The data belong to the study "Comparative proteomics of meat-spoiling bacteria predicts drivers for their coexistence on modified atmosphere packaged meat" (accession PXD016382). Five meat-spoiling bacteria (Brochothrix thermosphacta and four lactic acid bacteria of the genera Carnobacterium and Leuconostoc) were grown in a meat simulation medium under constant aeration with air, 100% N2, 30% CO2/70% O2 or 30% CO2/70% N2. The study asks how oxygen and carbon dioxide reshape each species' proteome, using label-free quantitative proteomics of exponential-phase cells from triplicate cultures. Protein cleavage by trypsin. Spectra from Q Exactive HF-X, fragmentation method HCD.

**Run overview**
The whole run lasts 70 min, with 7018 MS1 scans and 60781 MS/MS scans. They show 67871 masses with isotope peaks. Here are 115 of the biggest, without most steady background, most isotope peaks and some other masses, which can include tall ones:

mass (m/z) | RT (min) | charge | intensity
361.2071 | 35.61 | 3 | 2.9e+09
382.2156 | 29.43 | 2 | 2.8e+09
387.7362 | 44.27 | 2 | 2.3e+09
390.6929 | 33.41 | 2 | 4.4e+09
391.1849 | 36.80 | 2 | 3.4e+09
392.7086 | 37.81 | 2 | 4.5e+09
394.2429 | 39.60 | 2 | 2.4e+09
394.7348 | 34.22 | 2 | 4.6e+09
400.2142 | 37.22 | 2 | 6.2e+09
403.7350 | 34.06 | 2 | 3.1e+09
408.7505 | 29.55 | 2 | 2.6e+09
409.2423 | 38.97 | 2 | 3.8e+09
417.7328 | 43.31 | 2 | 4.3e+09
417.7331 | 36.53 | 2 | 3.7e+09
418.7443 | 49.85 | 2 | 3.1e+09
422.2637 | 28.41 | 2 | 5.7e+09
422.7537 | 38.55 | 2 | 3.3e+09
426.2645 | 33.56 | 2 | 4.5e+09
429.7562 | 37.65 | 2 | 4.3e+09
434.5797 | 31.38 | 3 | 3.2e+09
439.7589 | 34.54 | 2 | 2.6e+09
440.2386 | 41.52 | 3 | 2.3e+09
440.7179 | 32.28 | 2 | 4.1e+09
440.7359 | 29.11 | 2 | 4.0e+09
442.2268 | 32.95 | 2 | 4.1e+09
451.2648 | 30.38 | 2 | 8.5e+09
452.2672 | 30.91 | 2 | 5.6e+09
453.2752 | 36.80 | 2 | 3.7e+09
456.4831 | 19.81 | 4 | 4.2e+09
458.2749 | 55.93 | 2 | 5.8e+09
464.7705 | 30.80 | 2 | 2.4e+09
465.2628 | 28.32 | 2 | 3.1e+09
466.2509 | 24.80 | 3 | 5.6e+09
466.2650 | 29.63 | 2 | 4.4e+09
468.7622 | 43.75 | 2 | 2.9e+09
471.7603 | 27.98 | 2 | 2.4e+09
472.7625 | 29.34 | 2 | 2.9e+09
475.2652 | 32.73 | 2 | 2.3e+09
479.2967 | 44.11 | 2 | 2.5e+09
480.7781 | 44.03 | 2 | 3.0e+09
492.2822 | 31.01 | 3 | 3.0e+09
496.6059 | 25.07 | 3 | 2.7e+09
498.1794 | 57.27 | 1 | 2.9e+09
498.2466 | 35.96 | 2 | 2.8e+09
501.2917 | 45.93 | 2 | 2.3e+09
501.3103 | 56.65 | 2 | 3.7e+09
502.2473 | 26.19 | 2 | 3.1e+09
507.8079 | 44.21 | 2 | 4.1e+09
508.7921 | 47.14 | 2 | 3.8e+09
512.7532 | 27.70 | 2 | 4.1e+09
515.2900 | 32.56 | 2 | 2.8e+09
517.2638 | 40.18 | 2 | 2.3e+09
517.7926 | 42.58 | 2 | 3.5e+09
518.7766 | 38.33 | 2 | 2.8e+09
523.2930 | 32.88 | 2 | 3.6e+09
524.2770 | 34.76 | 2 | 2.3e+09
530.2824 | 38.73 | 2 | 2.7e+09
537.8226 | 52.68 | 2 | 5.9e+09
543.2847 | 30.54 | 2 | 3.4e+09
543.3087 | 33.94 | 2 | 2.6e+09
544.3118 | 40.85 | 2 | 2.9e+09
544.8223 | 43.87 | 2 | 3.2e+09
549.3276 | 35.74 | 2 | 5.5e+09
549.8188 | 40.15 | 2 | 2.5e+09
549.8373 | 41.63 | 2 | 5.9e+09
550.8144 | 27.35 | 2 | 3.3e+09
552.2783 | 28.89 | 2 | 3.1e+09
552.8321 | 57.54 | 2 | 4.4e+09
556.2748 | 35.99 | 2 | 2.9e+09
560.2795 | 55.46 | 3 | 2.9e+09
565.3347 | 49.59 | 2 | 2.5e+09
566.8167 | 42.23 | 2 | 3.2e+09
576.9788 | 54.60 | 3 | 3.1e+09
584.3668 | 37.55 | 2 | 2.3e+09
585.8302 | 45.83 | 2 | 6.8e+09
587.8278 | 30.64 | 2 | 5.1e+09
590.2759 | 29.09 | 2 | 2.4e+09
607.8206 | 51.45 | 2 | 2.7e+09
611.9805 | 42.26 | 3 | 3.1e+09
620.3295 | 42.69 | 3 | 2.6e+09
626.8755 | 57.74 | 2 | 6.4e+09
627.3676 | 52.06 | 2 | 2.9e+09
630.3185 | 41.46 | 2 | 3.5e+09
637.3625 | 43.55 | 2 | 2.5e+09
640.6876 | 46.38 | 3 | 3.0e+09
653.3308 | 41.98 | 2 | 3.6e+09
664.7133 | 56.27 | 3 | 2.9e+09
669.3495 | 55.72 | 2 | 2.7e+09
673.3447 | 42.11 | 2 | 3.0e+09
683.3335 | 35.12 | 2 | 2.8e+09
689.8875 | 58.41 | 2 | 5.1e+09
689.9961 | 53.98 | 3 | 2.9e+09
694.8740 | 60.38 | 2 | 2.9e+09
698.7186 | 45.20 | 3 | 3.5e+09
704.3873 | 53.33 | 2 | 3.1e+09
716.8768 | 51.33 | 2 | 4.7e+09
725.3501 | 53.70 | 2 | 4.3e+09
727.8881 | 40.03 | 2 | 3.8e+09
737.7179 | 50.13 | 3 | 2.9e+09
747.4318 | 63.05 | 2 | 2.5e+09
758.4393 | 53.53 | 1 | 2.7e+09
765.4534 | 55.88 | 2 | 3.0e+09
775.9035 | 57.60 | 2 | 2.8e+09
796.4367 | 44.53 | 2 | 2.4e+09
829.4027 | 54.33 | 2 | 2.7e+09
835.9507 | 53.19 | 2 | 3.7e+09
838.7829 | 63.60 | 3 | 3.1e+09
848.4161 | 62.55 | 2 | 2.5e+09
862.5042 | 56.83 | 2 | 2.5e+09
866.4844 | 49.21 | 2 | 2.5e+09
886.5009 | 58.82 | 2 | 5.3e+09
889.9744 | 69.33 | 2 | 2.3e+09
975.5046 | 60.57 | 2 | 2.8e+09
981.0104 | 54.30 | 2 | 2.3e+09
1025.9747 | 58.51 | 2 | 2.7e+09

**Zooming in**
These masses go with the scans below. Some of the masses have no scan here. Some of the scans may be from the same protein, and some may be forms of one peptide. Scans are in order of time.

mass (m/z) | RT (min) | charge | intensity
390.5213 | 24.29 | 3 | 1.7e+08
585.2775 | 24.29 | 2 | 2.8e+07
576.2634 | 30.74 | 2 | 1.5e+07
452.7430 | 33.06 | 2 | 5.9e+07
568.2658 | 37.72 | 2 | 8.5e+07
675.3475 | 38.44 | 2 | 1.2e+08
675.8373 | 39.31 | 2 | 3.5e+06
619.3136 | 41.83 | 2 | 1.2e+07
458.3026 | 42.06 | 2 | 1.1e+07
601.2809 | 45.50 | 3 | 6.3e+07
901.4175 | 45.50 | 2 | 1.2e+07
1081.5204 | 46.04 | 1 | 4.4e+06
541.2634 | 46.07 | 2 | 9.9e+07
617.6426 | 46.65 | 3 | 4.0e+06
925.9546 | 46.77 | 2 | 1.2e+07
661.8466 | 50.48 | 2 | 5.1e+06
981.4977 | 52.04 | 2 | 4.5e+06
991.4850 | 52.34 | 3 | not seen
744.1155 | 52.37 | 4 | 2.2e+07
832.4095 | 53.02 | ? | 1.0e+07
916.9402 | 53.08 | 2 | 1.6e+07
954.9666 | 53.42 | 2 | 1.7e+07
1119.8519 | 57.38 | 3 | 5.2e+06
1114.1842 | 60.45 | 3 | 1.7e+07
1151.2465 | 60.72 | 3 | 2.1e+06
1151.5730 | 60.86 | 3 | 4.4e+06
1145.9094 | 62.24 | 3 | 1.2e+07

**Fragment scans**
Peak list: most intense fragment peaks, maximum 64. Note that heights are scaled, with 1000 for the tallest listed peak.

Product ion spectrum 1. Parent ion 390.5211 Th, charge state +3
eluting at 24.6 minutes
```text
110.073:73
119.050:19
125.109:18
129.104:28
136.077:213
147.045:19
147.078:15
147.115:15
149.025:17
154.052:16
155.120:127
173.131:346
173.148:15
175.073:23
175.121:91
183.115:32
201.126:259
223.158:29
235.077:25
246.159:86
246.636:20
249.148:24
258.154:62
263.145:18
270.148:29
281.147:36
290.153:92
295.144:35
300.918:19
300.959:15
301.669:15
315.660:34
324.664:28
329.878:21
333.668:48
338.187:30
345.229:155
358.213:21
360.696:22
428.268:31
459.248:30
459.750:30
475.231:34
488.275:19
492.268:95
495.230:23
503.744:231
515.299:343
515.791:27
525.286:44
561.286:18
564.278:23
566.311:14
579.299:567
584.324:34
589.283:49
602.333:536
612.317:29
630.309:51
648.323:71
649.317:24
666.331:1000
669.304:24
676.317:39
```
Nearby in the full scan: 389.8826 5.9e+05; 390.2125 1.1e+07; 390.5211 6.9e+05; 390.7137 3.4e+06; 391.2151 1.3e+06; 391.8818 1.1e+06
Rank 1: YGNDRPEYR (fairly high, 85%)
From: Alpha-glucosidase (KII88_07555, A0AB35G0W7)
Assigned peaks: y8^2 at 503.744 | immonium Y at 136.077 | y1 at 175.121 | y7^2 at 475.231 | y2 at 338.187 | y4 at 564.278 | y8-NH3^2 at 495.230 | y5^2 at 360.696
Likely co-fragmented peptide: ISSM(+15.99)VAR/2 at m/z 390.21, with b2 at 201.126 | y2 at 246.159 | y3 at 345.229 | y4 at 492.268 | y5 at 579.299 | y6 at 666.331

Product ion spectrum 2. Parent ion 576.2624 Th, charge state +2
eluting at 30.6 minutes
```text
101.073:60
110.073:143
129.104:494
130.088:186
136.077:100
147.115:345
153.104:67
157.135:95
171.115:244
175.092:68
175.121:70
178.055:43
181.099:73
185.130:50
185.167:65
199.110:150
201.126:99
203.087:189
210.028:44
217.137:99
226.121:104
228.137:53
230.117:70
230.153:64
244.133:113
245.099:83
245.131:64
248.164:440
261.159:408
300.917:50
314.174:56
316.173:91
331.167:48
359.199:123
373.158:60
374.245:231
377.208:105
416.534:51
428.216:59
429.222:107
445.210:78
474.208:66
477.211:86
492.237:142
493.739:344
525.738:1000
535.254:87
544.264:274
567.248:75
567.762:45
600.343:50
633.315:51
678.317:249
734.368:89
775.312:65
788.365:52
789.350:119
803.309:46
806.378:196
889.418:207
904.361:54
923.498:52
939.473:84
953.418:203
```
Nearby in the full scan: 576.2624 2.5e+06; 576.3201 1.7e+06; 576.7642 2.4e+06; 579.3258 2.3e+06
Rank 1: TPM(+15.99)QWDETK (high, 99%)
From: Alpha-glucosidase (KII88_07555, A0AB35G0W7)
Assigned peaks: y8^2 at 525.738 | y1-H2O at 129.104 | y2 at 248.164 | y1 at 147.115 | y8-CH4SO^2 at 493.739 | p-CH4SO^2 at 544.264 | y5 at 678.317 | a2 at 171.115 | y7-CH4SO at 889.418 | y7 at 953.418 | y6 at 806.378 | y1-NH3 at 130.088 | b2 at 199.110 | y4 at 492.237 | y3-H2O at 359.199 | y6-NH3 at 789.350 | y3 at 377.208 | y7^2 at 477.211 | internal PM(+15.99) at 245.099 | y7-CH4SO^2 at 445.210 | b2-H2O at 181.099 | b4 at 474.208 | b6 at 775.312 | y2-H2O at 230.153 | immonium Q at 101.073 | internal PM(+15.99)Q at 373.158 | b7 at 904.361 | y6-H2O at 788.365 | internal PM(+15.99)QWDE at 803.309

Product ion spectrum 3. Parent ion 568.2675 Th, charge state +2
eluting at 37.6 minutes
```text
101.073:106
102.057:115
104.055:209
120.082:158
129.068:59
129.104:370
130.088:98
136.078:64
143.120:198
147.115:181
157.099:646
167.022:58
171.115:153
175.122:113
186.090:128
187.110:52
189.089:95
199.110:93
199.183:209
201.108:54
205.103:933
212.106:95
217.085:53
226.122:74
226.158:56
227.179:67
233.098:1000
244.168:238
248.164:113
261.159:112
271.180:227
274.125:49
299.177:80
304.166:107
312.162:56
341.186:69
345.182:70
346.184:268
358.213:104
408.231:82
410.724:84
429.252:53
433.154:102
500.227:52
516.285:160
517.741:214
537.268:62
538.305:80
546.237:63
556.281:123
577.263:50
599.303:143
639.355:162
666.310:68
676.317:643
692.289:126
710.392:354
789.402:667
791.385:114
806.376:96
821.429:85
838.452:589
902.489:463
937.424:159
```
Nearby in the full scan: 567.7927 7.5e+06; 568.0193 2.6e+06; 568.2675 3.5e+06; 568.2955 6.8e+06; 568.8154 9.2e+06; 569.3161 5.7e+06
Relative to scan 2, the neutral mass is about 15.99 Da lighter. Shared peaks include scan 2's b2, y1, y2 and y6. Shifted by that mass, divided by the ion's charge: that scan's y7 to 937.424, y8^2 to 517.741.
Rank 1: TPMQWDETK (fairly high, 90%)
From: Alpha-glucosidase (KII88_07555, A0AB35G0W7)
Assigned peaks: y1-H2O at 129.104 | y8^2 at 517.741 | immonium M at 104.055 | y1 at 147.115 | y7 at 937.424 | a2 at 171.115 | immonium E at 102.057 | y2 at 248.164 | immonium Q at 101.073 | y1-NH3 at 130.088 | y6 at 806.376 | b2 at 199.110
Likely co-fragmented peptide: GAGIQATYTVR/2 at m/z 568.82, with b2 at 129.068 | y1 at 175.122 | b3 at 186.090 | b4 at 299.177 | y4 at 538.305 | y5 at 639.355 | y6 at 710.392 | y7 at 838.452

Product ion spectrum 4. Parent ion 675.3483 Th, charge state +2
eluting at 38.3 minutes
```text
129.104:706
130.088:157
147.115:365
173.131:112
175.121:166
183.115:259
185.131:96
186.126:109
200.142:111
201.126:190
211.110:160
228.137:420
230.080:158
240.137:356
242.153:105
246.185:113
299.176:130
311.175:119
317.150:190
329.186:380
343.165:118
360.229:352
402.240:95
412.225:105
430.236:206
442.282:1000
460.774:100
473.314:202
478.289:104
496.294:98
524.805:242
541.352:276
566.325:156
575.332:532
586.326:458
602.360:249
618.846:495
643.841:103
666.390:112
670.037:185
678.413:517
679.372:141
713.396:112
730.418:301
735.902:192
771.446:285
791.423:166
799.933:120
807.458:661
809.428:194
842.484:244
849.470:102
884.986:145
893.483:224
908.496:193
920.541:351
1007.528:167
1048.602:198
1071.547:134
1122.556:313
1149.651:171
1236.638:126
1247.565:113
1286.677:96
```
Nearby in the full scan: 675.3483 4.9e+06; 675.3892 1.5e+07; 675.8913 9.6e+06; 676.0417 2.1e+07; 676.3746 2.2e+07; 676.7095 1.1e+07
Rank 1: LNDNYQEINVK (high, 99%)
From: Alpha-glucosidase (KII88_07555, A0AB35G0W7)
Assigned peaks: y1-H2O at 129.104 | b2 at 228.137 | y1 at 147.115 | y3 at 360.229 | y9 at 1122.556 | y6 at 730.418 | y5 at 602.360 | y7 at 893.483 | y4 at 473.314 | y8 at 1007.528 | b2-NH3 at 211.110 | y1-NH3 at 130.088 | b3 at 343.165 | y2 at 246.185 | y6-NH3 at 713.396 | a2 at 200.142
Likely co-fragmented peptide: ISTGAIEHVPVAR/2 at m/z 675.39, with y1 at 175.121 | b2 at 201.126 | b5 at 430.236 | y4 at 442.282 | y5 at 541.352 | y6 at 678.413 | y7 at 807.458 | b8 at 809.428 | b9 at 908.496 | y8 at 920.541 | y10 at 1048.602 | y11 at 1149.651

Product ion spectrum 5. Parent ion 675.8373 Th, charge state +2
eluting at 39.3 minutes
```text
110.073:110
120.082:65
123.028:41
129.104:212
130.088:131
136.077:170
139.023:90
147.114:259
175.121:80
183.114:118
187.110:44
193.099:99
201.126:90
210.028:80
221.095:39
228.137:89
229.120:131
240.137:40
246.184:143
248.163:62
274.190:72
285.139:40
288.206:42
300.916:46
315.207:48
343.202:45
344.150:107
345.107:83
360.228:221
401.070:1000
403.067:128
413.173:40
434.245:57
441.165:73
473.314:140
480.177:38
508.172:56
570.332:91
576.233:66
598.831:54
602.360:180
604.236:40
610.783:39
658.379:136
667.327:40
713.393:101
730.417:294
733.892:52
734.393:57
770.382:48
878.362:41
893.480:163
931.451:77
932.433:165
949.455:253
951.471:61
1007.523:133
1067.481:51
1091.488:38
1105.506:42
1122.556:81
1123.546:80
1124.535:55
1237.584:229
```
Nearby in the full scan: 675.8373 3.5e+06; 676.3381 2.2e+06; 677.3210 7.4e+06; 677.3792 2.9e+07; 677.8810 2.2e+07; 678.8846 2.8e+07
Against scan 4, this peptide measures about 0.98 Da heavier. Shared peaks include that scan's y2, y3, y4, y5, y6, y7, y8 and y9. Shifted by that mass: that scan's b2 to 229.120, b3 to 344.150.
Rank 1: LN(+0.98)DNYQEINVK (high, 99%)
From: Alpha-glucosidase (KII88_07555, A0AB35G0W7)
Assigned peaks: y6 at 730.417 | y1 at 147.114 | y10 at 1237.584 | y3 at 360.228 | y1-H2O at 129.104 | y5 at 602.360 | immonium Y at 136.077 | y7 at 893.480 | y2 at 246.184 | y4 at 473.314 | y8 at 1007.523 | b2 at 229.120 | y1-NH3 at 130.088 | b3 at 344.150 | y6-NH3 at 713.393 | a2 at 201.126 | internal IN at 228.137 | internal N(+0.98)DN at 345.107 | y9 at 1122.556 | b4-NH3 at 441.165 | internal N(+0.98)DNY at 508.172 | y3-NH3 at 343.202 | b7 at 878.362 | p-NH3^2 at 667.327 | b5-NH3 at 604.236 | y10-NH3^2 at 610.783

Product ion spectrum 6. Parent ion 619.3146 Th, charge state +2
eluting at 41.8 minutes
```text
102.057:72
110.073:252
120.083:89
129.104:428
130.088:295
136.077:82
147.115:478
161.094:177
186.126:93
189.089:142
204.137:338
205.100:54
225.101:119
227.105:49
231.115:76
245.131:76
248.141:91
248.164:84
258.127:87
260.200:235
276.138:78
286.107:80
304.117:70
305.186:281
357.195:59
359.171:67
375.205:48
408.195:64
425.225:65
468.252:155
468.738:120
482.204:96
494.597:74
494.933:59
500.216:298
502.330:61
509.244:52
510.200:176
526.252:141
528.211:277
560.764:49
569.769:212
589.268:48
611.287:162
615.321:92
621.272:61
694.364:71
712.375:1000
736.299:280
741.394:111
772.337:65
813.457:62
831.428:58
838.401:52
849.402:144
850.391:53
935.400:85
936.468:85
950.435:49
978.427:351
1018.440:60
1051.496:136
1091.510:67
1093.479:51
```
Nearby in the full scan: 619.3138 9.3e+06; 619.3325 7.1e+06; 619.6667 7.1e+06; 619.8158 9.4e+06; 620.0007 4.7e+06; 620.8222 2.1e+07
Rank 1: RSDFDDIEIK (high, 99%)
From: Alpha-glucosidase (KII88_07555, A0AB35G0W7)
Assigned peaks: y1 at 147.115 | y1-H2O at 129.104 | b8 at 978.427 | y1-NH3 at 130.088 | b6 at 736.299 | y2 at 260.200 | immonium F at 120.083 | immonium E at 102.057 | b3 at 359.171 | b9 at 1091.510 | b5 at 621.272 | y4 at 502.330 | a8 at 950.435

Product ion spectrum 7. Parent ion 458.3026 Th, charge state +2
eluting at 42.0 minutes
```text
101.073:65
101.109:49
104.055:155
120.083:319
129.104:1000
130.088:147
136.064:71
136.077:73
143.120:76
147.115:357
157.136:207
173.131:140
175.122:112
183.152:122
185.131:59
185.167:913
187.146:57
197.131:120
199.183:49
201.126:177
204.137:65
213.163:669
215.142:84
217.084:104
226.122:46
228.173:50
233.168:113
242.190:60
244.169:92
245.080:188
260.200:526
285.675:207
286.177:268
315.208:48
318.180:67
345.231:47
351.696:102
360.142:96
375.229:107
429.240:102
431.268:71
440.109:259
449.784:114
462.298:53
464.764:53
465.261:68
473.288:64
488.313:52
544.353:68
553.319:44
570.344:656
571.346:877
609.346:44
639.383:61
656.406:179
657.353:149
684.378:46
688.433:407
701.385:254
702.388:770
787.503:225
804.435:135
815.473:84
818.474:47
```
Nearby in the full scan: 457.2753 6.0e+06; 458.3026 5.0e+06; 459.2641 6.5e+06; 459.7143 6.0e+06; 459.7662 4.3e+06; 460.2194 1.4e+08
Rank 1: KVSLIDLK (high, 99%)
From: Alpha-glucosidase (KII88_07555, A0AB35G0W7)
Assigned peaks: y1-H2O at 129.104 | y2 at 260.200 | y6 at 688.433 | y1 at 147.115 | y7 at 787.503 | b6 at 656.406 | y1-NH3 at 130.088 | y3 at 375.229 | b6-NH3 at 639.383 | y2-H2O at 242.190 | y4 at 488.313 | b2 at 228.173 | a1 at 101.109 | b3 at 315.208
Likely co-fragmented peptide: VIMPQGLR/2 at m/z 457.27, with y1 at 175.122 | b2 at 213.163 | y3 at 345.231 | y4 at 473.288 | y5 at 570.344 | y6 at 701.385

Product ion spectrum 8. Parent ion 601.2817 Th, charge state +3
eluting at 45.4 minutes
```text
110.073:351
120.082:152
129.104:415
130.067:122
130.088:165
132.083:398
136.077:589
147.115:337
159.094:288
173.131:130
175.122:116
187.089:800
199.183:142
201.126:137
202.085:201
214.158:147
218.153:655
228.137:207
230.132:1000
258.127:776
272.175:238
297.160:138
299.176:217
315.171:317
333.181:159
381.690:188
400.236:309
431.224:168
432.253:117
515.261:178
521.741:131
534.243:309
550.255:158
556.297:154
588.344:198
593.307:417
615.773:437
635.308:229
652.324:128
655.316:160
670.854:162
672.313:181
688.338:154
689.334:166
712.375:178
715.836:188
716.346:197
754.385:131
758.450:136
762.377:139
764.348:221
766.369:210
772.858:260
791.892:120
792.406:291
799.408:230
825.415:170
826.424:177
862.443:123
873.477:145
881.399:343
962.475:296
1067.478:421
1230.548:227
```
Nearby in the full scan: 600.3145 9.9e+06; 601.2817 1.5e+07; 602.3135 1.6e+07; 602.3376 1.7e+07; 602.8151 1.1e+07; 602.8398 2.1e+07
Rank 1: AWNSLYWDNHDQPR (high, 99%)
From: Alpha-glucosidase (KII88_07555, A0AB35G0W7)
Assigned peaks: a2 at 230.132 | b2 at 258.127 | immonium Y at 136.077 | y9^2 at 615.773 | y8 at 1067.478 | immonium H at 110.073 | y7 at 881.399 | internal NSL at 315.171 | y3 at 400.236 | y8^2 at 534.243 | immonium W at 159.094 | y12^2 at 772.858 | y2 at 272.175 | y9 at 1230.548 | y12-NH3^2 at 764.348 | y6 at 766.369 | internal NS at 202.085 | y11^2 at 715.836 | y10^2 at 672.313 | y4 at 515.261 | internal NSL-H2O at 297.160 | internal SL at 201.126 | internal SL-CO at 173.131 | y5 at 652.324 | y1 at 175.122

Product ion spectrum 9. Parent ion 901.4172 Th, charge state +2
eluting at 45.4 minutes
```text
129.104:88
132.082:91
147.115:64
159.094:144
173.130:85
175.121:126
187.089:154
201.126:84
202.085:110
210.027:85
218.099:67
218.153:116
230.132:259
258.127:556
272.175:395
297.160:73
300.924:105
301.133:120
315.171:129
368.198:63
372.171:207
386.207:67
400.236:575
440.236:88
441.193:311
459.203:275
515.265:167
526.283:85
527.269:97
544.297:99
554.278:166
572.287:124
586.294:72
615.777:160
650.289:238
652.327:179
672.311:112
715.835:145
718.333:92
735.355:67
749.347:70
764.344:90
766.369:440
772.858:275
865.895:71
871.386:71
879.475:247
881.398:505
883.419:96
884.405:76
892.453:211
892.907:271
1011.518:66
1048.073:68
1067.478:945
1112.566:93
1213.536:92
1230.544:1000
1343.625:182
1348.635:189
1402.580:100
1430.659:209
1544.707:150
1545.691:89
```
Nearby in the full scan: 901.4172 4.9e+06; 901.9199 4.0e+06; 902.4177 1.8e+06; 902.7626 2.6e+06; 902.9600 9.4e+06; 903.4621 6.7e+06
The same neutral mass as scan 8, in a different charge state and at about the same time. Shared peaks include scan 8's y5, y6, y7, y8, y9, y9^2, y11^2 and y12^2.
Rank 1: AWNSLYWDNHDQPR (high, 99%)
From: Alpha-glucosidase (KII88_07555, A0AB35G0W7)
Assigned peaks: y9 at 1230.544 | y8 at 1067.478 | y3 at 400.236 | b2 at 258.127 | y7 at 881.398 | y6 at 766.369 | y2 at 272.175 | b4-H2O at 441.193 | b4 at 459.203 | y12^2 at 772.858 | p-NH3^2 at 892.907 | a2 at 230.132 | y11 at 1430.659 | b3 at 372.171 | y10 at 1343.625 | y5 at 652.327 | y4 at 515.265 | b5-H2O at 554.278 | y9^2 at 615.777 | y12 at 1544.707 | y11^2 at 715.835 | immonium W at 159.094 | internal NSL at 315.171 | y1 at 175.121 | b5 at 572.287 | internal WN at 301.133 | internal NS at 202.085 | a5 at 544.297 | b6-NH3 at 718.333 | y12-NH3^2 at 764.344 | internal SL-CO at 173.130 | internal SL at 201.126 | internal NSL-H2O at 297.160 | y13^2 at 865.895 | y6-NH3 at 749.347 | b6 at 735.355

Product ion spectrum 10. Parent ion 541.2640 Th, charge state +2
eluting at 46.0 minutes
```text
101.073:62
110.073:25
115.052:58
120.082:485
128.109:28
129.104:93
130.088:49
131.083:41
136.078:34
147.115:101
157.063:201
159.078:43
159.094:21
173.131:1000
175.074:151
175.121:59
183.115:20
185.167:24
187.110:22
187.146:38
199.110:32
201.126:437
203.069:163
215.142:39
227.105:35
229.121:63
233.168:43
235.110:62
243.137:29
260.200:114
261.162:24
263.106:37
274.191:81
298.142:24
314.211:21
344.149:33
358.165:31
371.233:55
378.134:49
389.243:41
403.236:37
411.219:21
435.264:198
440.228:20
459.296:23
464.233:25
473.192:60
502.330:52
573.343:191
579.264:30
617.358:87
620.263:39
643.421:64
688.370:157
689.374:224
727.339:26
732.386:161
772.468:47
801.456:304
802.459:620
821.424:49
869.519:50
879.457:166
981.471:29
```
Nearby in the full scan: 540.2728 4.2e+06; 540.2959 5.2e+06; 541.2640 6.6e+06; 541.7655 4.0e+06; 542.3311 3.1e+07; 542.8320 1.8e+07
Against scan 6, the neutral mass is about 156.10 Da lighter. The peaks in common include scan 6's y1, y2 and y4. Moved by the same mass: scan 6's b3 to 203.069 (b2 here).
Rank 1: SDFDDIEIK (high, 99%)
From: Alpha-glucosidase (KII88_07555, A0AB35G0W7)
Assigned peaks: immonium F at 120.082 | y7 at 879.457 | b2 at 203.069 | y6 at 732.386 | a2 at 175.074 | y2 at 260.200 | y1 at 147.115 | y1-H2O at 129.104 | y5 at 617.358 | internal DDIE at 473.192 | y3-H2O at 371.233 | y4 at 502.330 | y1-NH3 at 130.088 | internal DFD at 378.134 | y3 at 389.243 | internal DDI at 344.149 | internal DIE at 358.165 | y7^2 at 440.228

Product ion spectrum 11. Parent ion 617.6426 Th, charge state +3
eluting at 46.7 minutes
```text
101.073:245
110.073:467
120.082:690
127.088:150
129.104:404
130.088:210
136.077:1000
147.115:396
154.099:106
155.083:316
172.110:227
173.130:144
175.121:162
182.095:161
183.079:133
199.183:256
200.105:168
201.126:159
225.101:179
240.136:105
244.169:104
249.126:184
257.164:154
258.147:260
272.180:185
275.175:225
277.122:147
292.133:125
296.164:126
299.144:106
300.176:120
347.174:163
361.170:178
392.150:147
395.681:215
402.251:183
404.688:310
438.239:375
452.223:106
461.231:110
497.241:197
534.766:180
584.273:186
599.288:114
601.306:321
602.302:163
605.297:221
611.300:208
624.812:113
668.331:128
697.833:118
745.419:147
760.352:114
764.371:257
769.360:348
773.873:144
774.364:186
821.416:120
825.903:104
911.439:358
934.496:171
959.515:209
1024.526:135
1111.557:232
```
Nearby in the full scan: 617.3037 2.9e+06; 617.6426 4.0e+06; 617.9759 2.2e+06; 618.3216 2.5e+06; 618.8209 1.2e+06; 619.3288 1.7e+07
Rank 1: QALSDSHSIFYYYQK isolated at M+1 (high, 99%)
From: Alpha-glucosidase (KII88_07555, A0AB35G0W7)
Assigned peaks: immonium Y at 136.077 | immonium F at 120.082 | immonium H at 110.073 | y1-H2O at 129.104 | y1 at 147.115 | y3 at 438.239 | y6 at 911.439 | y12^2 at 769.360 | y4 at 601.306 | b8-H2O^2 at 404.688 | y2-NH3 at 258.147 | y5 at 764.371 | a1 at 101.073 | y8 at 1111.557 | a2 at 172.110 | y2 at 275.175 | y1-NH3 at 130.088 | p-H2O^3 at 611.300 | b5-H2O at 497.241 | b6-H2O at 584.273 | b10-H2O^2 at 534.766 | internal SH at 225.101 | b7-H2O^2 at 361.170 | b2 at 200.105 | b2-H2O at 182.095 | internal LS at 201.126 | y2-H2O at 257.164 | internal LS-CO at 173.130 | y7 at 1024.526 | b2-NH3 at 183.079 | y10^2 at 668.331 | b3-NH3 at 296.164 | internal YQ at 292.133 | b12-H2O^2 at 697.833 | y12-H2O^2 at 760.352 | y9^2 at 624.812 | b9-H2O^2 at 461.231 | y13^2 at 825.903

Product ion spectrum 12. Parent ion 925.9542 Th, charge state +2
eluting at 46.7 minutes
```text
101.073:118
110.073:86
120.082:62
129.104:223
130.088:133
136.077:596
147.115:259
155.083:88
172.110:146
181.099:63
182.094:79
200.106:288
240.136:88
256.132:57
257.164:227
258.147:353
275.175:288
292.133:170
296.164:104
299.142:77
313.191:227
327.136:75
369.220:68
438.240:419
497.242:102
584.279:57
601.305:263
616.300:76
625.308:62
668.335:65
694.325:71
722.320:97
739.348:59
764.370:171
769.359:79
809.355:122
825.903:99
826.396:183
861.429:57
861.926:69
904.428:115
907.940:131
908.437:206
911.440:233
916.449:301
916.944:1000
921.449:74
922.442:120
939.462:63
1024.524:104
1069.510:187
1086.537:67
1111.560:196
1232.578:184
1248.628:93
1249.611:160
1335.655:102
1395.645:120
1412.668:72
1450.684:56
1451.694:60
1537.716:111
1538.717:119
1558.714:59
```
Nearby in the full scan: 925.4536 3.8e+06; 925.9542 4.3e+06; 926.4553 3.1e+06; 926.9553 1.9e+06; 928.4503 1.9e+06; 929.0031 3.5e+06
Rank 1: QALSDSHSIFYYYQK isolated at M+1 (high, 99%)
From: Alpha-glucosidase (KII88_07555, A0AB35G0W7)
Assigned peaks: p-NH3^2 at 916.944 | immonium Y at 136.077 | y3 at 438.240 | y2-NH3 at 258.147 | p-H2O^2 at 916.449 | b2 at 200.106 | y2 at 275.175 | y4 at 601.305 | y1 at 147.115 | y6 at 911.440 | b3 at 313.191 | y2-H2O at 257.164 | y1-H2O at 129.104 | y8 at 1111.560 | b10-NH3 at 1069.510 | b11-NH3 at 1232.578 | y5 at 764.370 | internal YQ at 292.133 | b11 at 1249.611 | a2 at 172.110 | y1-NH3 at 130.088 | b8-NH3 at 809.355 | b12-NH3 at 1395.645 | b9-NH3 at 922.442 | y12 13C at 1538.717 | a1 at 101.073 | y12 at 1537.716 | y7 at 1024.524 | b3-NH3 at 296.164 | b5-H2O at 497.242 | y10 at 1335.655 | y13^2 at 825.903 | b7-NH3 at 722.320 | y9 at 1248.628 | immonium H at 110.073 | b2-H2O at 182.094 | y12^2 at 769.359 | internal YY-CO at 299.142 | b11-H2O^2 at 616.300 | internal YY at 327.136 | b9-H2O at 921.449 | b12 at 1412.668 | y14^2 13C at 861.926 | b10 at 1086.537 | y10^2 at 668.335 | b9 at 939.462 | b11^2 at 625.308 | immonium F at 120.082 | y11 13C at 1451.694 | b7 at 739.348 | b13-NH3 at 1558.714 | b6-H2O at 584.279 | y14^2 at 861.429 | y11 at 1450.684

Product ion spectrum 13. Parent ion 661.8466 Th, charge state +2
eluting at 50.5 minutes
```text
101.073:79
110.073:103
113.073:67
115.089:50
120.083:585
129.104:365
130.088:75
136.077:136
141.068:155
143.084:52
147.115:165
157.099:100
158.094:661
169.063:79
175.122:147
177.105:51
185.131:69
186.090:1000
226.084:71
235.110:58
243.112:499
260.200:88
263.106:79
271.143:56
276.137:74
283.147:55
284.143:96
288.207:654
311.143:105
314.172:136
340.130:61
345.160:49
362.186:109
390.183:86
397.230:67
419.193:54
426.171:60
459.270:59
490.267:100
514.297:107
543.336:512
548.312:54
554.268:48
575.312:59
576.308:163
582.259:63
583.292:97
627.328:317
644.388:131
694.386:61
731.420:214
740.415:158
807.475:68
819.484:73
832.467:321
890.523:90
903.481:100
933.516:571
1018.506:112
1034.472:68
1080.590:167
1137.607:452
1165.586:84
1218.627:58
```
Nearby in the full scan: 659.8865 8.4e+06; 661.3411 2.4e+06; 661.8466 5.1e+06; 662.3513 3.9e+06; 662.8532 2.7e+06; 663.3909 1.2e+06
Rank 1: NAGFTTSTPWLK (high, 99%)
From: Alpha-glucosidase (KII88_07555, A0AB35G0W7)
Assigned peaks: b2 at 186.090 | a2 at 158.094 | immonium F at 120.083 | y8 at 933.516 | y4 at 543.336 | b3 at 243.112 | y10 at 1137.607 | y1-H2O at 129.104 | y7 at 832.467 | y6 at 731.420 | y9 at 1080.590 | y1 at 147.115 | y5 at 644.388 | a4 at 362.186 | internal PW at 284.143 | y2 at 260.200 | b4 at 390.183 | b2-NH3 at 169.063 | y1-NH3 at 130.088 | internal AGF at 276.137 | b3-NH3 at 226.084 | internal PWL at 397.230

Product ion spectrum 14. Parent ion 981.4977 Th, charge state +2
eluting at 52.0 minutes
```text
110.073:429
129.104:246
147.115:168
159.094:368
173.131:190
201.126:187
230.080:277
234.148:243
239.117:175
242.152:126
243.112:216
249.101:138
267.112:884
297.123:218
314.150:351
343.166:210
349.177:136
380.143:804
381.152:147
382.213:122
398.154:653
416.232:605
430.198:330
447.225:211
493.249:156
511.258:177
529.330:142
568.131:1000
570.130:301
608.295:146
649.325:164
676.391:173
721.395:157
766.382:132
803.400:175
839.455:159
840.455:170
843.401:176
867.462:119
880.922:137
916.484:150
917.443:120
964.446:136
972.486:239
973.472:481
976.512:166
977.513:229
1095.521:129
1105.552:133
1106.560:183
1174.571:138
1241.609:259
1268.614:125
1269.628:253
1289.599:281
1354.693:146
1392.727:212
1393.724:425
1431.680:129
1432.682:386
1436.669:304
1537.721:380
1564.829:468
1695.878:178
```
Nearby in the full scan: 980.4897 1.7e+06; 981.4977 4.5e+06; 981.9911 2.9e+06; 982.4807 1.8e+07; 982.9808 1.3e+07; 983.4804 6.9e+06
Rank 1: HEMPIITTGDYELLDSK (high, 99%)
From: Alpha-glucosidase (KII88_07555, A0AB35G0W7)
Assigned peaks: b2 at 267.112 | b3-H2O at 380.143 | b3 at 398.154 | y14 at 1564.829 | immonium H at 110.073 | y11 at 1241.609 | y1-H2O at 129.104 | y2 at 234.148 | p-H2O^2 at 972.486 | y15 at 1695.878 | y9-H2O^2 at 511.258 | a2 at 239.117 | y1 at 147.115 | y12 at 1354.693 | b5 at 608.295 | b2-H2O at 249.101 | y3 at 349.177 | b10 at 1095.521 | y7 at 867.462
Likely co-fragmented peptide: QNALTFDEELNLEDNAK/2 at m/z 982.48, with b2 at 243.112 | b3 at 314.150 | y4 at 447.225 | y7 at 803.400 | y8 at 916.484 | y10 at 1174.571 | y11 at 1289.599 | y12 at 1436.669 | y13 at 1537.721

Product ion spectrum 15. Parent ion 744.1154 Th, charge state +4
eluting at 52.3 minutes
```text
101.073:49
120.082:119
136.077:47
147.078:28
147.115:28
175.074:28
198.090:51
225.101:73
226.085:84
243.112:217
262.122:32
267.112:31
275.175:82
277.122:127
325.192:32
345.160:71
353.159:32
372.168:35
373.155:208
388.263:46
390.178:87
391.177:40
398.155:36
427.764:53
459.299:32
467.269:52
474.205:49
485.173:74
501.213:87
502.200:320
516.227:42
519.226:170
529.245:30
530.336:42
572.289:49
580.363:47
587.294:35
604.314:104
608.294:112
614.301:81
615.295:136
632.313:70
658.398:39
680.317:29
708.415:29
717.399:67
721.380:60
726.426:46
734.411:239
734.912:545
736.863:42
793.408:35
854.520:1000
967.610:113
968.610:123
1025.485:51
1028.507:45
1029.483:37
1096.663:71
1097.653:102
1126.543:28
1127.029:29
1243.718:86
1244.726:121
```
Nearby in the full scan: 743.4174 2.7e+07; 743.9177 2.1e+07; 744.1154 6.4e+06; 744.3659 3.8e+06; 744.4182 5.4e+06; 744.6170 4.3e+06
Rank 1: HEMPIITTGDYELLDSKDDQVYAYR isolated at M+1 (fairly high, 90%)
From: Alpha-glucosidase (KII88_07555, A0AB35G0W7)
Assigned peaks: b5 at 608.294 | b6 at 721.380 | y17^2 at 1025.485 | immonium Q at 101.073 | y4 at 572.289 | immonium Y at 136.077 | y12^2 at 736.863 | y8 at 1029.483 | b3 at 398.155 | y13^2 at 793.408 | b2 at 267.112 | y11^2 at 680.317 | y19^2 at 1126.543

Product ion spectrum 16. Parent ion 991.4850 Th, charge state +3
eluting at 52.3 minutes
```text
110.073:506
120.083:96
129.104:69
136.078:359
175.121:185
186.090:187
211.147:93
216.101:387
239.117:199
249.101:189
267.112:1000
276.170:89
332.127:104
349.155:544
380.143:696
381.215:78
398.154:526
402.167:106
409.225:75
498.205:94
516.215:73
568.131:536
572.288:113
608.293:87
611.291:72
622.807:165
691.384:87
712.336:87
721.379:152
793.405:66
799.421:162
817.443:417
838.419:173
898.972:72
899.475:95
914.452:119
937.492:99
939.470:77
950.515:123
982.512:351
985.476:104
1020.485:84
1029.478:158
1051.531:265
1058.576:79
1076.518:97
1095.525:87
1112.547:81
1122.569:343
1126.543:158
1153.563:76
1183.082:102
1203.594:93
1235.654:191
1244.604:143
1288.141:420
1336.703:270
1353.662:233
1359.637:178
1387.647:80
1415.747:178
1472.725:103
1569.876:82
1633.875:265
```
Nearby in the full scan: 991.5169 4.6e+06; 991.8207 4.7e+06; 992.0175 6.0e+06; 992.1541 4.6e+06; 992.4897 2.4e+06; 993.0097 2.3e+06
Compared with scan 14, this peptide measures about 1010.45 Da heavier. Recurring here: that scan's b2, b3, b5 and b10. Moved by the same mass: scan 14's y2 to 1244.604 (y10 here), y3 to 1359.637 (y11 here).
Rank 1: HEMPIITTGDYELLDSKDDQVYAYR (high, 99%)
From: Alpha-glucosidase (KII88_07555, A0AB35G0W7)
Assigned peaks: b2 at 267.112 | b3-H2O at 380.143 | b3 at 398.154 | immonium H at 110.073 | y22^2 at 1288.141 | immonium Y at 136.078 | y23^2 at 1353.662 | a2 at 239.117 | b2-H2O at 249.101 | y1 at 175.121 | y11 at 1359.637 | y10^2 at 622.807 | y6 at 799.421 | y8 at 1029.478 | y19^2 at 1126.543 | b6 at 721.379 | y10 at 1244.604 | y7 at 914.452 | y4 at 572.288 | p-H2O^3 at 985.476 | y12 at 1472.725 | y20^2 at 1183.082 | internal PI at 211.147 | b5 at 608.293 | b10 at 1095.525 | b12 at 1387.647 | y15^2 at 939.470 | y3 at 409.225 | y13^2 at 793.405

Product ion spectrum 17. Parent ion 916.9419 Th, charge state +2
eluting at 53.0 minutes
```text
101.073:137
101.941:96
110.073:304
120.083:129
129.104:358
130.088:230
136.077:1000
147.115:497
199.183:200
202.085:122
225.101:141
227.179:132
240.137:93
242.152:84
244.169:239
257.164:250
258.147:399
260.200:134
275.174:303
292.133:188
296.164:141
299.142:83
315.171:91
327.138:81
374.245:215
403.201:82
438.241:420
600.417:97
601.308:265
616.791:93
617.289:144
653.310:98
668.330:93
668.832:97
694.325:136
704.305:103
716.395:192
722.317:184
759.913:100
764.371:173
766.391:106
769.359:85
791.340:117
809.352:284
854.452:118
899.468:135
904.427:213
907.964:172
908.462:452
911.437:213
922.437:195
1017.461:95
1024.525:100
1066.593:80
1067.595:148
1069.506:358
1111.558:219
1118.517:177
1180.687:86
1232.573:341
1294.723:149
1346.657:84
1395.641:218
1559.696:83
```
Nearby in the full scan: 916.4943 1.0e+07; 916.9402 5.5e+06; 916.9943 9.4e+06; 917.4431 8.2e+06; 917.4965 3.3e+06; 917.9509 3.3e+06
Rank 1: (-17.03)-QALSDSHSIFYYYQK (high, 99%)
From: Alpha-glucosidase (KII88_07555, A0AB35G0W7)
Assigned peaks: immonium Y at 136.077 | y1 at 147.115 | y3 at 438.241 | y2-NH3 at 258.147 | y1-H2O at 129.104 | b10 at 1069.506 | b11 at 1232.573 | immonium H at 110.073 | y2 at 275.174 | b8 at 809.352 | y4 at 601.308 | y2-H2O at 257.164 | y1-NH3 at 130.088 | y8 at 1111.558 | b12 at 1395.641 | b9-H2O at 904.427 | y6 at 911.437 | b9 at 922.437 | internal YQ at 292.133 | b7 at 722.317 | y5 at 764.371 | b3 at 296.164 | internal SH at 225.101 | immonium Q at 101.073 | a7 at 694.325 | immonium F at 120.083 | b8-H2O at 791.340 | b7-H2O at 704.305 | y7 at 1024.525 | y10^2 13C at 668.832 | y10^2 at 668.330 | b11^2 at 616.791 | y12^2 at 769.359 | internal YY-CO at 299.142 | internal YY at 327.138
Likely co-fragmented peptide: NSLSHNLSTYDLLNIK/2 at m/z 916.49, with b2 at 202.085 | y2 at 260.200 | b3 at 315.171 | y3 at 374.245 | y5 at 600.417 | b6 at 653.310 | b7 at 766.391 | y9 at 1066.593

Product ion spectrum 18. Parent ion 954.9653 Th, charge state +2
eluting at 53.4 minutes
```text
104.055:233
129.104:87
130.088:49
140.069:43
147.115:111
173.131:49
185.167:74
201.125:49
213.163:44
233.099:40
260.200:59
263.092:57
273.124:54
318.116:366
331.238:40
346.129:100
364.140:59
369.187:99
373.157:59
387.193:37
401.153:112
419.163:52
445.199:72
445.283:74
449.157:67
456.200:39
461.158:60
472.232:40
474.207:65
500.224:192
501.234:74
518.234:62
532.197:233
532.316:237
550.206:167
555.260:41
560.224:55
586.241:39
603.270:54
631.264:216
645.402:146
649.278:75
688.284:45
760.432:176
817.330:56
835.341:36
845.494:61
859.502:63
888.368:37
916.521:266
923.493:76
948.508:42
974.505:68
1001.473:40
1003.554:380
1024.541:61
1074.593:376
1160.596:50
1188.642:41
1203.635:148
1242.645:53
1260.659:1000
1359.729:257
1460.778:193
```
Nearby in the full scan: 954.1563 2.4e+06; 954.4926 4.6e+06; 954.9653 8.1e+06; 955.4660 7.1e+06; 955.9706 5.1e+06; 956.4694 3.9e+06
Rank 1: ADMMTVGEASGVDISNAIK (high, 99%)
From: Alpha-glucosidase (KII88_07555, A0AB35G0W7)
Assigned peaks: y13 at 1260.659 | y10 at 1003.554 | y11 at 1074.593 | b3 at 318.116 | y9 at 916.521 | y14 at 1359.729 | y5 at 532.316 | immonium M at 104.055 | b5-H2O at 532.197 | b6-H2O at 631.264 | y15 at 1460.778 | y7 at 760.432 | b5 at 550.206 | y12 at 1203.635 | y6 at 645.402 | y1 at 147.115 | internal MMT-H2O at 346.129 | y1-H2O at 129.104 | b6 at 649.278 | y4 at 445.283 | b4 at 449.157 | y8 at 859.502 | internal MMT at 364.140 | y2 at 260.200 | internal MM at 263.092 | b8-H2O at 817.330 | internal SNA at 273.124 | y13-H2O at 1242.645 | y1-NH3 at 130.088 | internal TV at 201.125 | internal TV-CO at 173.131 | b7-H2O at 688.284 | internal MT at 233.099 | y3 at 331.238 | internal TVGE at 387.193 | b9-H2O at 888.368 | b8 at 835.341

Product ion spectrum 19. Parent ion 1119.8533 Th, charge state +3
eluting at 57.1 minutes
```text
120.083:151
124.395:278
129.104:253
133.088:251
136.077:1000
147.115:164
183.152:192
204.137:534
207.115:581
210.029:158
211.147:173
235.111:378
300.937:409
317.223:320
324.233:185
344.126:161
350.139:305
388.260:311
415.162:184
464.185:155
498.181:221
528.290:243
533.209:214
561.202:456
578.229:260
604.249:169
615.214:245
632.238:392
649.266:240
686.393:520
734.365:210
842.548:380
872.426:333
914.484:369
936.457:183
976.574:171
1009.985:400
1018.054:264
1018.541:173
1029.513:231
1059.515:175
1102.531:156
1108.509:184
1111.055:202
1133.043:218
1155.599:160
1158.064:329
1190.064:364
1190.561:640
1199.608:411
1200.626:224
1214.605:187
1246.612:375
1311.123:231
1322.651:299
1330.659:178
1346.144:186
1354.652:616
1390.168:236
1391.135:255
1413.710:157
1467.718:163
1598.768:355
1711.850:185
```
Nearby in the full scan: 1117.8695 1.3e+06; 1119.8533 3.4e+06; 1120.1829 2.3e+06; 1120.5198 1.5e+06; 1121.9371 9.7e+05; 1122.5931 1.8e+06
Rank 1: YADNNASELNM(+15.99)VFQFEHMGLDNNPNSALGK isolated at M+1 (high, 99%)
From: Alpha-glucosidase (KII88_07555, A0AB35G0W7)
Assigned peaks: immonium Y at 136.077 | y21^2 13C at 1190.561 | y24^2 at 1354.652 | a2 at 207.115 | y2 at 204.137 | y7 at 686.393 | b5-NH3 at 561.202 | y12 at 1199.608 | y18^2 at 1009.985 | b6-NH3 at 632.238 | b2 at 235.111 | y22^2 at 1246.612 | y9 at 914.484 | y21^2 at 1190.064 | y16^2 at 872.426 | y21-CH4SO^2 at 1158.064 | y3 at 317.223 | y4 at 388.260 | b3 at 350.139 | y24-CH4SO^2 at 1322.651 | b5 at 578.229 | y1-H2O at 129.104 | b6 at 649.266 | y25^2 at 1390.168 | y23^2 at 1311.123 | y10 at 1029.513 | y20^2 at 1133.043 | y14^2 at 734.365 | y22-CH4SO^2 at 1214.605 | y24-NH3^2 at 1346.144 | internal ADNN at 415.162 | y17^2 at 936.457 | y13 at 1330.659 | y19^2 at 1059.515 | y1 at 147.115 | y14 at 1467.718 | internal DNN at 344.126 | b4 at 464.185 | immonium F at 120.083

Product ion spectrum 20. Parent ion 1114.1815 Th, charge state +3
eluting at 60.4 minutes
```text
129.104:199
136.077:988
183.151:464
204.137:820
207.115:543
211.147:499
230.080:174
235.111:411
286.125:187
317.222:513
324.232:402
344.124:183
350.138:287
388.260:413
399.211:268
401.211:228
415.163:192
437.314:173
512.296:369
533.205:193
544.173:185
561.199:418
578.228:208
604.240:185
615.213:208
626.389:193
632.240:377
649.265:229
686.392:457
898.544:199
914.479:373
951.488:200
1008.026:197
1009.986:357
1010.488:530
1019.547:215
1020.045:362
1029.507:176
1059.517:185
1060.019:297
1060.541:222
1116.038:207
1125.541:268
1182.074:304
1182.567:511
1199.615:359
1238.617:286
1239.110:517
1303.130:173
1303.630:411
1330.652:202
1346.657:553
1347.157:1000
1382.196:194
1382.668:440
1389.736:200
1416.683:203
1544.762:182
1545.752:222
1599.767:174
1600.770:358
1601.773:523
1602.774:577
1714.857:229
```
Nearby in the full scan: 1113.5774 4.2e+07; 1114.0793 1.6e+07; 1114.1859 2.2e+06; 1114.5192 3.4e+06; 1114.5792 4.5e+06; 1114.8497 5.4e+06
Rank 1: YADNNASELNMVFQFEHMGLDNNPNSALGK (high, 99%)
From: Alpha-glucosidase (KII88_07555, A0AB35G0W7)
Assigned peaks: y24^2 13C at 1347.157 | immonium Y at 136.077 | y2 at 204.137 | y24^2 at 1346.657 | a2 at 207.115 | y18^2 13C at 1010.488 | y22^2 13C at 1239.110 | y3 at 317.222 | y21^2 13C at 1182.567 | y7 at 686.392 | b5-NH3 at 561.199 | y4 at 388.260 | b2 at 235.111 | y23^2 13C at 1303.630 | b6-NH3 at 632.240 | y9 at 914.479 | y12 at 1199.615 | y18^2 at 1009.986 | y21^2 at 1182.074 | y19^2 13C at 1060.019 | b3 at 350.138 | y22^2 at 1238.617 | b6 at 649.265 | internal ASEL at 401.211 | b5 at 578.228 | y20-H2O^2 at 1116.038 | y13 at 1330.652 | y1-H2O at 129.104 | internal ADNN at 415.163 | y19^2 at 1059.517 | internal DNN at 344.124 | y10 at 1029.507 | y23^2 at 1303.130

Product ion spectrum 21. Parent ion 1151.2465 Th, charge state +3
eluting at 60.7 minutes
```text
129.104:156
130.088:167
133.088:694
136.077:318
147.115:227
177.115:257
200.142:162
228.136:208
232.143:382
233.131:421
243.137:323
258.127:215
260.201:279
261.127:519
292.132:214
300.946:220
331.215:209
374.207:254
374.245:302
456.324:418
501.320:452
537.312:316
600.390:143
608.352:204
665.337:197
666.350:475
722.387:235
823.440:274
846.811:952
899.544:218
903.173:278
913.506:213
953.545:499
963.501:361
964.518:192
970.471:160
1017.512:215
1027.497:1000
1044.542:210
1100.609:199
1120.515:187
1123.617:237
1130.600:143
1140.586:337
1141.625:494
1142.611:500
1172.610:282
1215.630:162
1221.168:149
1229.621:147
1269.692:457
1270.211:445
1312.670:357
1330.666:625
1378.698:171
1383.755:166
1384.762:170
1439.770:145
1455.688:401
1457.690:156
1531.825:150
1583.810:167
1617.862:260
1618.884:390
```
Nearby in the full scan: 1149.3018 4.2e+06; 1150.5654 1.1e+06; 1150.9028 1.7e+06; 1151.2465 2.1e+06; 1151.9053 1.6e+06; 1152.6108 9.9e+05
Rank 1: MVATLLHFMQGTPYIYQGEEIGM(+15.99)TNAYNLK isolated at M+2 (high, 98%)
From: Alpha-glucosidase (KII88_07555, A0AB35G0W7)
Assigned peaks: y9 at 1027.497 | b12 at 1330.666 | y13 at 1455.688 | y9-CH4SO at 963.501 | b12-H2O at 1312.670 | y10 at 1140.586 | immonium Y at 136.077 | y4 at 537.312 | y3 at 374.245 | b10 at 1172.610 | y2 at 260.201 | y7 at 823.440 | y6 at 722.387 | y1 at 147.115 | b18-H2O^2 at 1017.512 | b8 at 913.506 | b9 at 1044.542 | y5 at 608.352 | internal PYIYQ at 665.337 | y1-NH3 at 130.088 | y8 at 970.471 | y1-H2O at 129.104 | b11 at 1229.621

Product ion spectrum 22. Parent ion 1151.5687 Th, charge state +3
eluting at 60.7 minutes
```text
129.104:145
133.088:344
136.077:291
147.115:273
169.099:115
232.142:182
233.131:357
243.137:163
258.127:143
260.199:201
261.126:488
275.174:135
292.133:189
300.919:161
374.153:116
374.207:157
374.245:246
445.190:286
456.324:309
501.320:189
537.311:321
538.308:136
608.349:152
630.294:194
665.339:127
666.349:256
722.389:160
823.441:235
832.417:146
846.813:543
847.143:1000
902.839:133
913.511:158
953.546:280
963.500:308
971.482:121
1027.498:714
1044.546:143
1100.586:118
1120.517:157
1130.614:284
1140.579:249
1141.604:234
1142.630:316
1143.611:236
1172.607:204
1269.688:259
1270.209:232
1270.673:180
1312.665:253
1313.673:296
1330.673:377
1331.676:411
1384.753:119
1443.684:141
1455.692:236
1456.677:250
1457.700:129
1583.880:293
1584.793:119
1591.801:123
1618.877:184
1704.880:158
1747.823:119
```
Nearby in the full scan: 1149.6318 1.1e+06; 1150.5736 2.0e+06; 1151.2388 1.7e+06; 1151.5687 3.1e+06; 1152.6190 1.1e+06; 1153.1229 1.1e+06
Rank 1: MVATLLHFMQGTPYIYQ(+0.98)GEEIGM(+15.99)TNAYNLK isolated at M+2 (medium, 80%); else MVATLLHFMQGTPYIYQGEEIGM(+15.99)TNAYNLK isolated at M+3 (very low, 10%)
A deamidated peptide is hard to tell from a heavier isotope of the unmodified one.
From: Alpha-glucosidase (KII88_07555, A0AB35G0W7)
Assigned peaks under the best match: y9 at 1027.498 | b12 13C at 1331.676 | b12 at 1330.673 | y4 at 537.311 | y9-CH4SO at 963.500 | b12-H2O 13C at 1313.673 | immonium Y at 136.077 | y1 at 147.115 | b12-H2O at 1312.665 | y10 at 1140.579 | y3 at 374.245 | y13 at 1455.692 | y7 at 823.441 | b10 at 1172.607 | y2 at 260.199 | y6 at 722.389 | b8 at 913.511 | y5 at 608.349 | y1-H2O at 129.104 | b9 at 1044.546 | b26^2 at 1457.700 | y15 at 1747.823

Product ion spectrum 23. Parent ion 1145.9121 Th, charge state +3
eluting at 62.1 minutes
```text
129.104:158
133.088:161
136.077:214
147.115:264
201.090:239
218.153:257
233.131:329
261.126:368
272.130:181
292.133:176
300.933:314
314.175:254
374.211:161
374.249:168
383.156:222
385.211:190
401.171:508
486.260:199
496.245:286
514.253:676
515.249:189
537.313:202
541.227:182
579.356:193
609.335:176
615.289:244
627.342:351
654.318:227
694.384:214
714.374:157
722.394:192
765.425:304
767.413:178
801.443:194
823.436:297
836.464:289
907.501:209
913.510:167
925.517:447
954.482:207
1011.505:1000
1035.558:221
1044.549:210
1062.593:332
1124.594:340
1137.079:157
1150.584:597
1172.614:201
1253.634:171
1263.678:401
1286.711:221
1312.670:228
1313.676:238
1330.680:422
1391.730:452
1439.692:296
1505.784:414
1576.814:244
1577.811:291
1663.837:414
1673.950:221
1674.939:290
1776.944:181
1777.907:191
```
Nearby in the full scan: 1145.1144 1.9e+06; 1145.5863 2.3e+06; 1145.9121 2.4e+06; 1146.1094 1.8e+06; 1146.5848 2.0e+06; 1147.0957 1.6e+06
Rank 1: MVATLLHFMQGTPYIYQGEEIGMTNAYNLK isolated at M+2 (fairly high, 90%)
From: Alpha-glucosidase (KII88_07555, A0AB35G0W7)
Assigned peaks: y9 at 1011.505 | b12 at 1330.680 | y10 at 1124.594 | y7 at 823.436 | y13 at 1439.692 | y1 at 147.115 | b12-H2O 13C at 1313.676 | b12-H2O at 1312.670 | immonium Y at 136.077 | b9 at 1044.549 | y8 at 954.482 | y4 at 537.313 | b10 at 1172.614 | y6 at 722.394 | y11 at 1253.634 | y3 at 374.249 | b8 at 913.510 | internal PYI at 374.211 | y1-H2O at 129.104 | b13^2 at 714.374

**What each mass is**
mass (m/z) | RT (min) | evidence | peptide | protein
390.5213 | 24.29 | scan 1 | YGNDRPEYR | Alpha-glucosidase (A0AB35G0W7)
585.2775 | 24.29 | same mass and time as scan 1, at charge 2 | YGNDRPEYR | Alpha-glucosidase (A0AB35G0W7)
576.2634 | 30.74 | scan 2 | TPM(+15.99)QWDETK | Alpha-glucosidase (A0AB35G0W7)
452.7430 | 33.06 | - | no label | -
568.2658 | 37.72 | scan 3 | TPMQWDETK | Alpha-glucosidase (A0AB35G0W7)
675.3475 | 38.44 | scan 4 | LNDNYQEINVK | Alpha-glucosidase (A0AB35G0W7)
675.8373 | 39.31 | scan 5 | LN(+0.98)DNYQEINVK | Alpha-glucosidase (A0AB35G0W7)
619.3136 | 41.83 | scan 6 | RSDFDDIEIK | Alpha-glucosidase (A0AB35G0W7)
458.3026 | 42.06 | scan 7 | KVSLIDLK | Alpha-glucosidase (A0AB35G0W7)
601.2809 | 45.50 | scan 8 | AWNSLYWDNHDQPR | Alpha-glucosidase (A0AB35G0W7)
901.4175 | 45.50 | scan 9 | AWNSLYWDNHDQPR | Alpha-glucosidase (A0AB35G0W7)
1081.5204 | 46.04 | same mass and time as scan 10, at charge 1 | SDFDDIEIK | Alpha-glucosidase (A0AB35G0W7)
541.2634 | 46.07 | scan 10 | SDFDDIEIK | Alpha-glucosidase (A0AB35G0W7)
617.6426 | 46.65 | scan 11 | QALSDSHSIFYYYQK isolated at M+1 | Alpha-glucosidase (A0AB35G0W7)
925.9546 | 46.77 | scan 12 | QALSDSHSIFYYYQK isolated at M+1 | Alpha-glucosidase (A0AB35G0W7)
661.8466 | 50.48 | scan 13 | NAGFTTSTPWLK | Alpha-glucosidase (A0AB35G0W7)
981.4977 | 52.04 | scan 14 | HEMPIITTGDYELLDSK | Alpha-glucosidase (A0AB35G0W7)
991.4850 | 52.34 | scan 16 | HEMPIITTGDYELLDSKDDQVYAYR | Alpha-glucosidase (A0AB35G0W7)
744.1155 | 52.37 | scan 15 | HEMPIITTGDYELLDSKDDQVYAYR isolated at M+1 | Alpha-glucosidase (A0AB35G0W7)
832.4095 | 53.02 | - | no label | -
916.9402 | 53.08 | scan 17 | (-17.03)-QALSDSHSIFYYYQK | Alpha-glucosidase (A0AB35G0W7)
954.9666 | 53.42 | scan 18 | ADMMTVGEASGVDISNAIK | Alpha-glucosidase (A0AB35G0W7)
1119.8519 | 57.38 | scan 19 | YADNNASELNM(+15.99)VFQFEHMGLDNNPNSALGK isolated at M+1 | Alpha-glucosidase (A0AB35G0W7)
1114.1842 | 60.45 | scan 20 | YADNNASELNMVFQFEHMGLDNNPNSALGK | Alpha-glucosidase (A0AB35G0W7)
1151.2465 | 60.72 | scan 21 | MVATLLHFMQGTPYIYQGEEIGM(+15.99)TNAYNLK isolated at M+2 | Alpha-glucosidase (A0AB35G0W7)
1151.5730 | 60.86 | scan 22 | MVATLLHFMQGTPYIYQ(+0.98)GEEIGM(+15.99)TNAYNLK isolated at M+2 (uncertain) | Alpha-glucosidase (A0AB35G0W7)
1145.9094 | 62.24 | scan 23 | MVATLLHFMQGTPYIYQGEEIGMTNAYNLK isolated at M+2 | Alpha-glucosidase (A0AB35G0W7)

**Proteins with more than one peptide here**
- Scans 1, 2, 3, 4, 5, 6, 7, 8, 9, 10, 11, 12, 13, 14, 15, 16, 17, 18, 19, 20, 21, 22 and 23: 14 peptides of Alpha-glucosidase (KII88_07555, A0AB35G0W7). These scans cover residues 251-299, 304-311, 325-338, 343-351, 357-396, 428-474 and 480-504 of its 558 residues.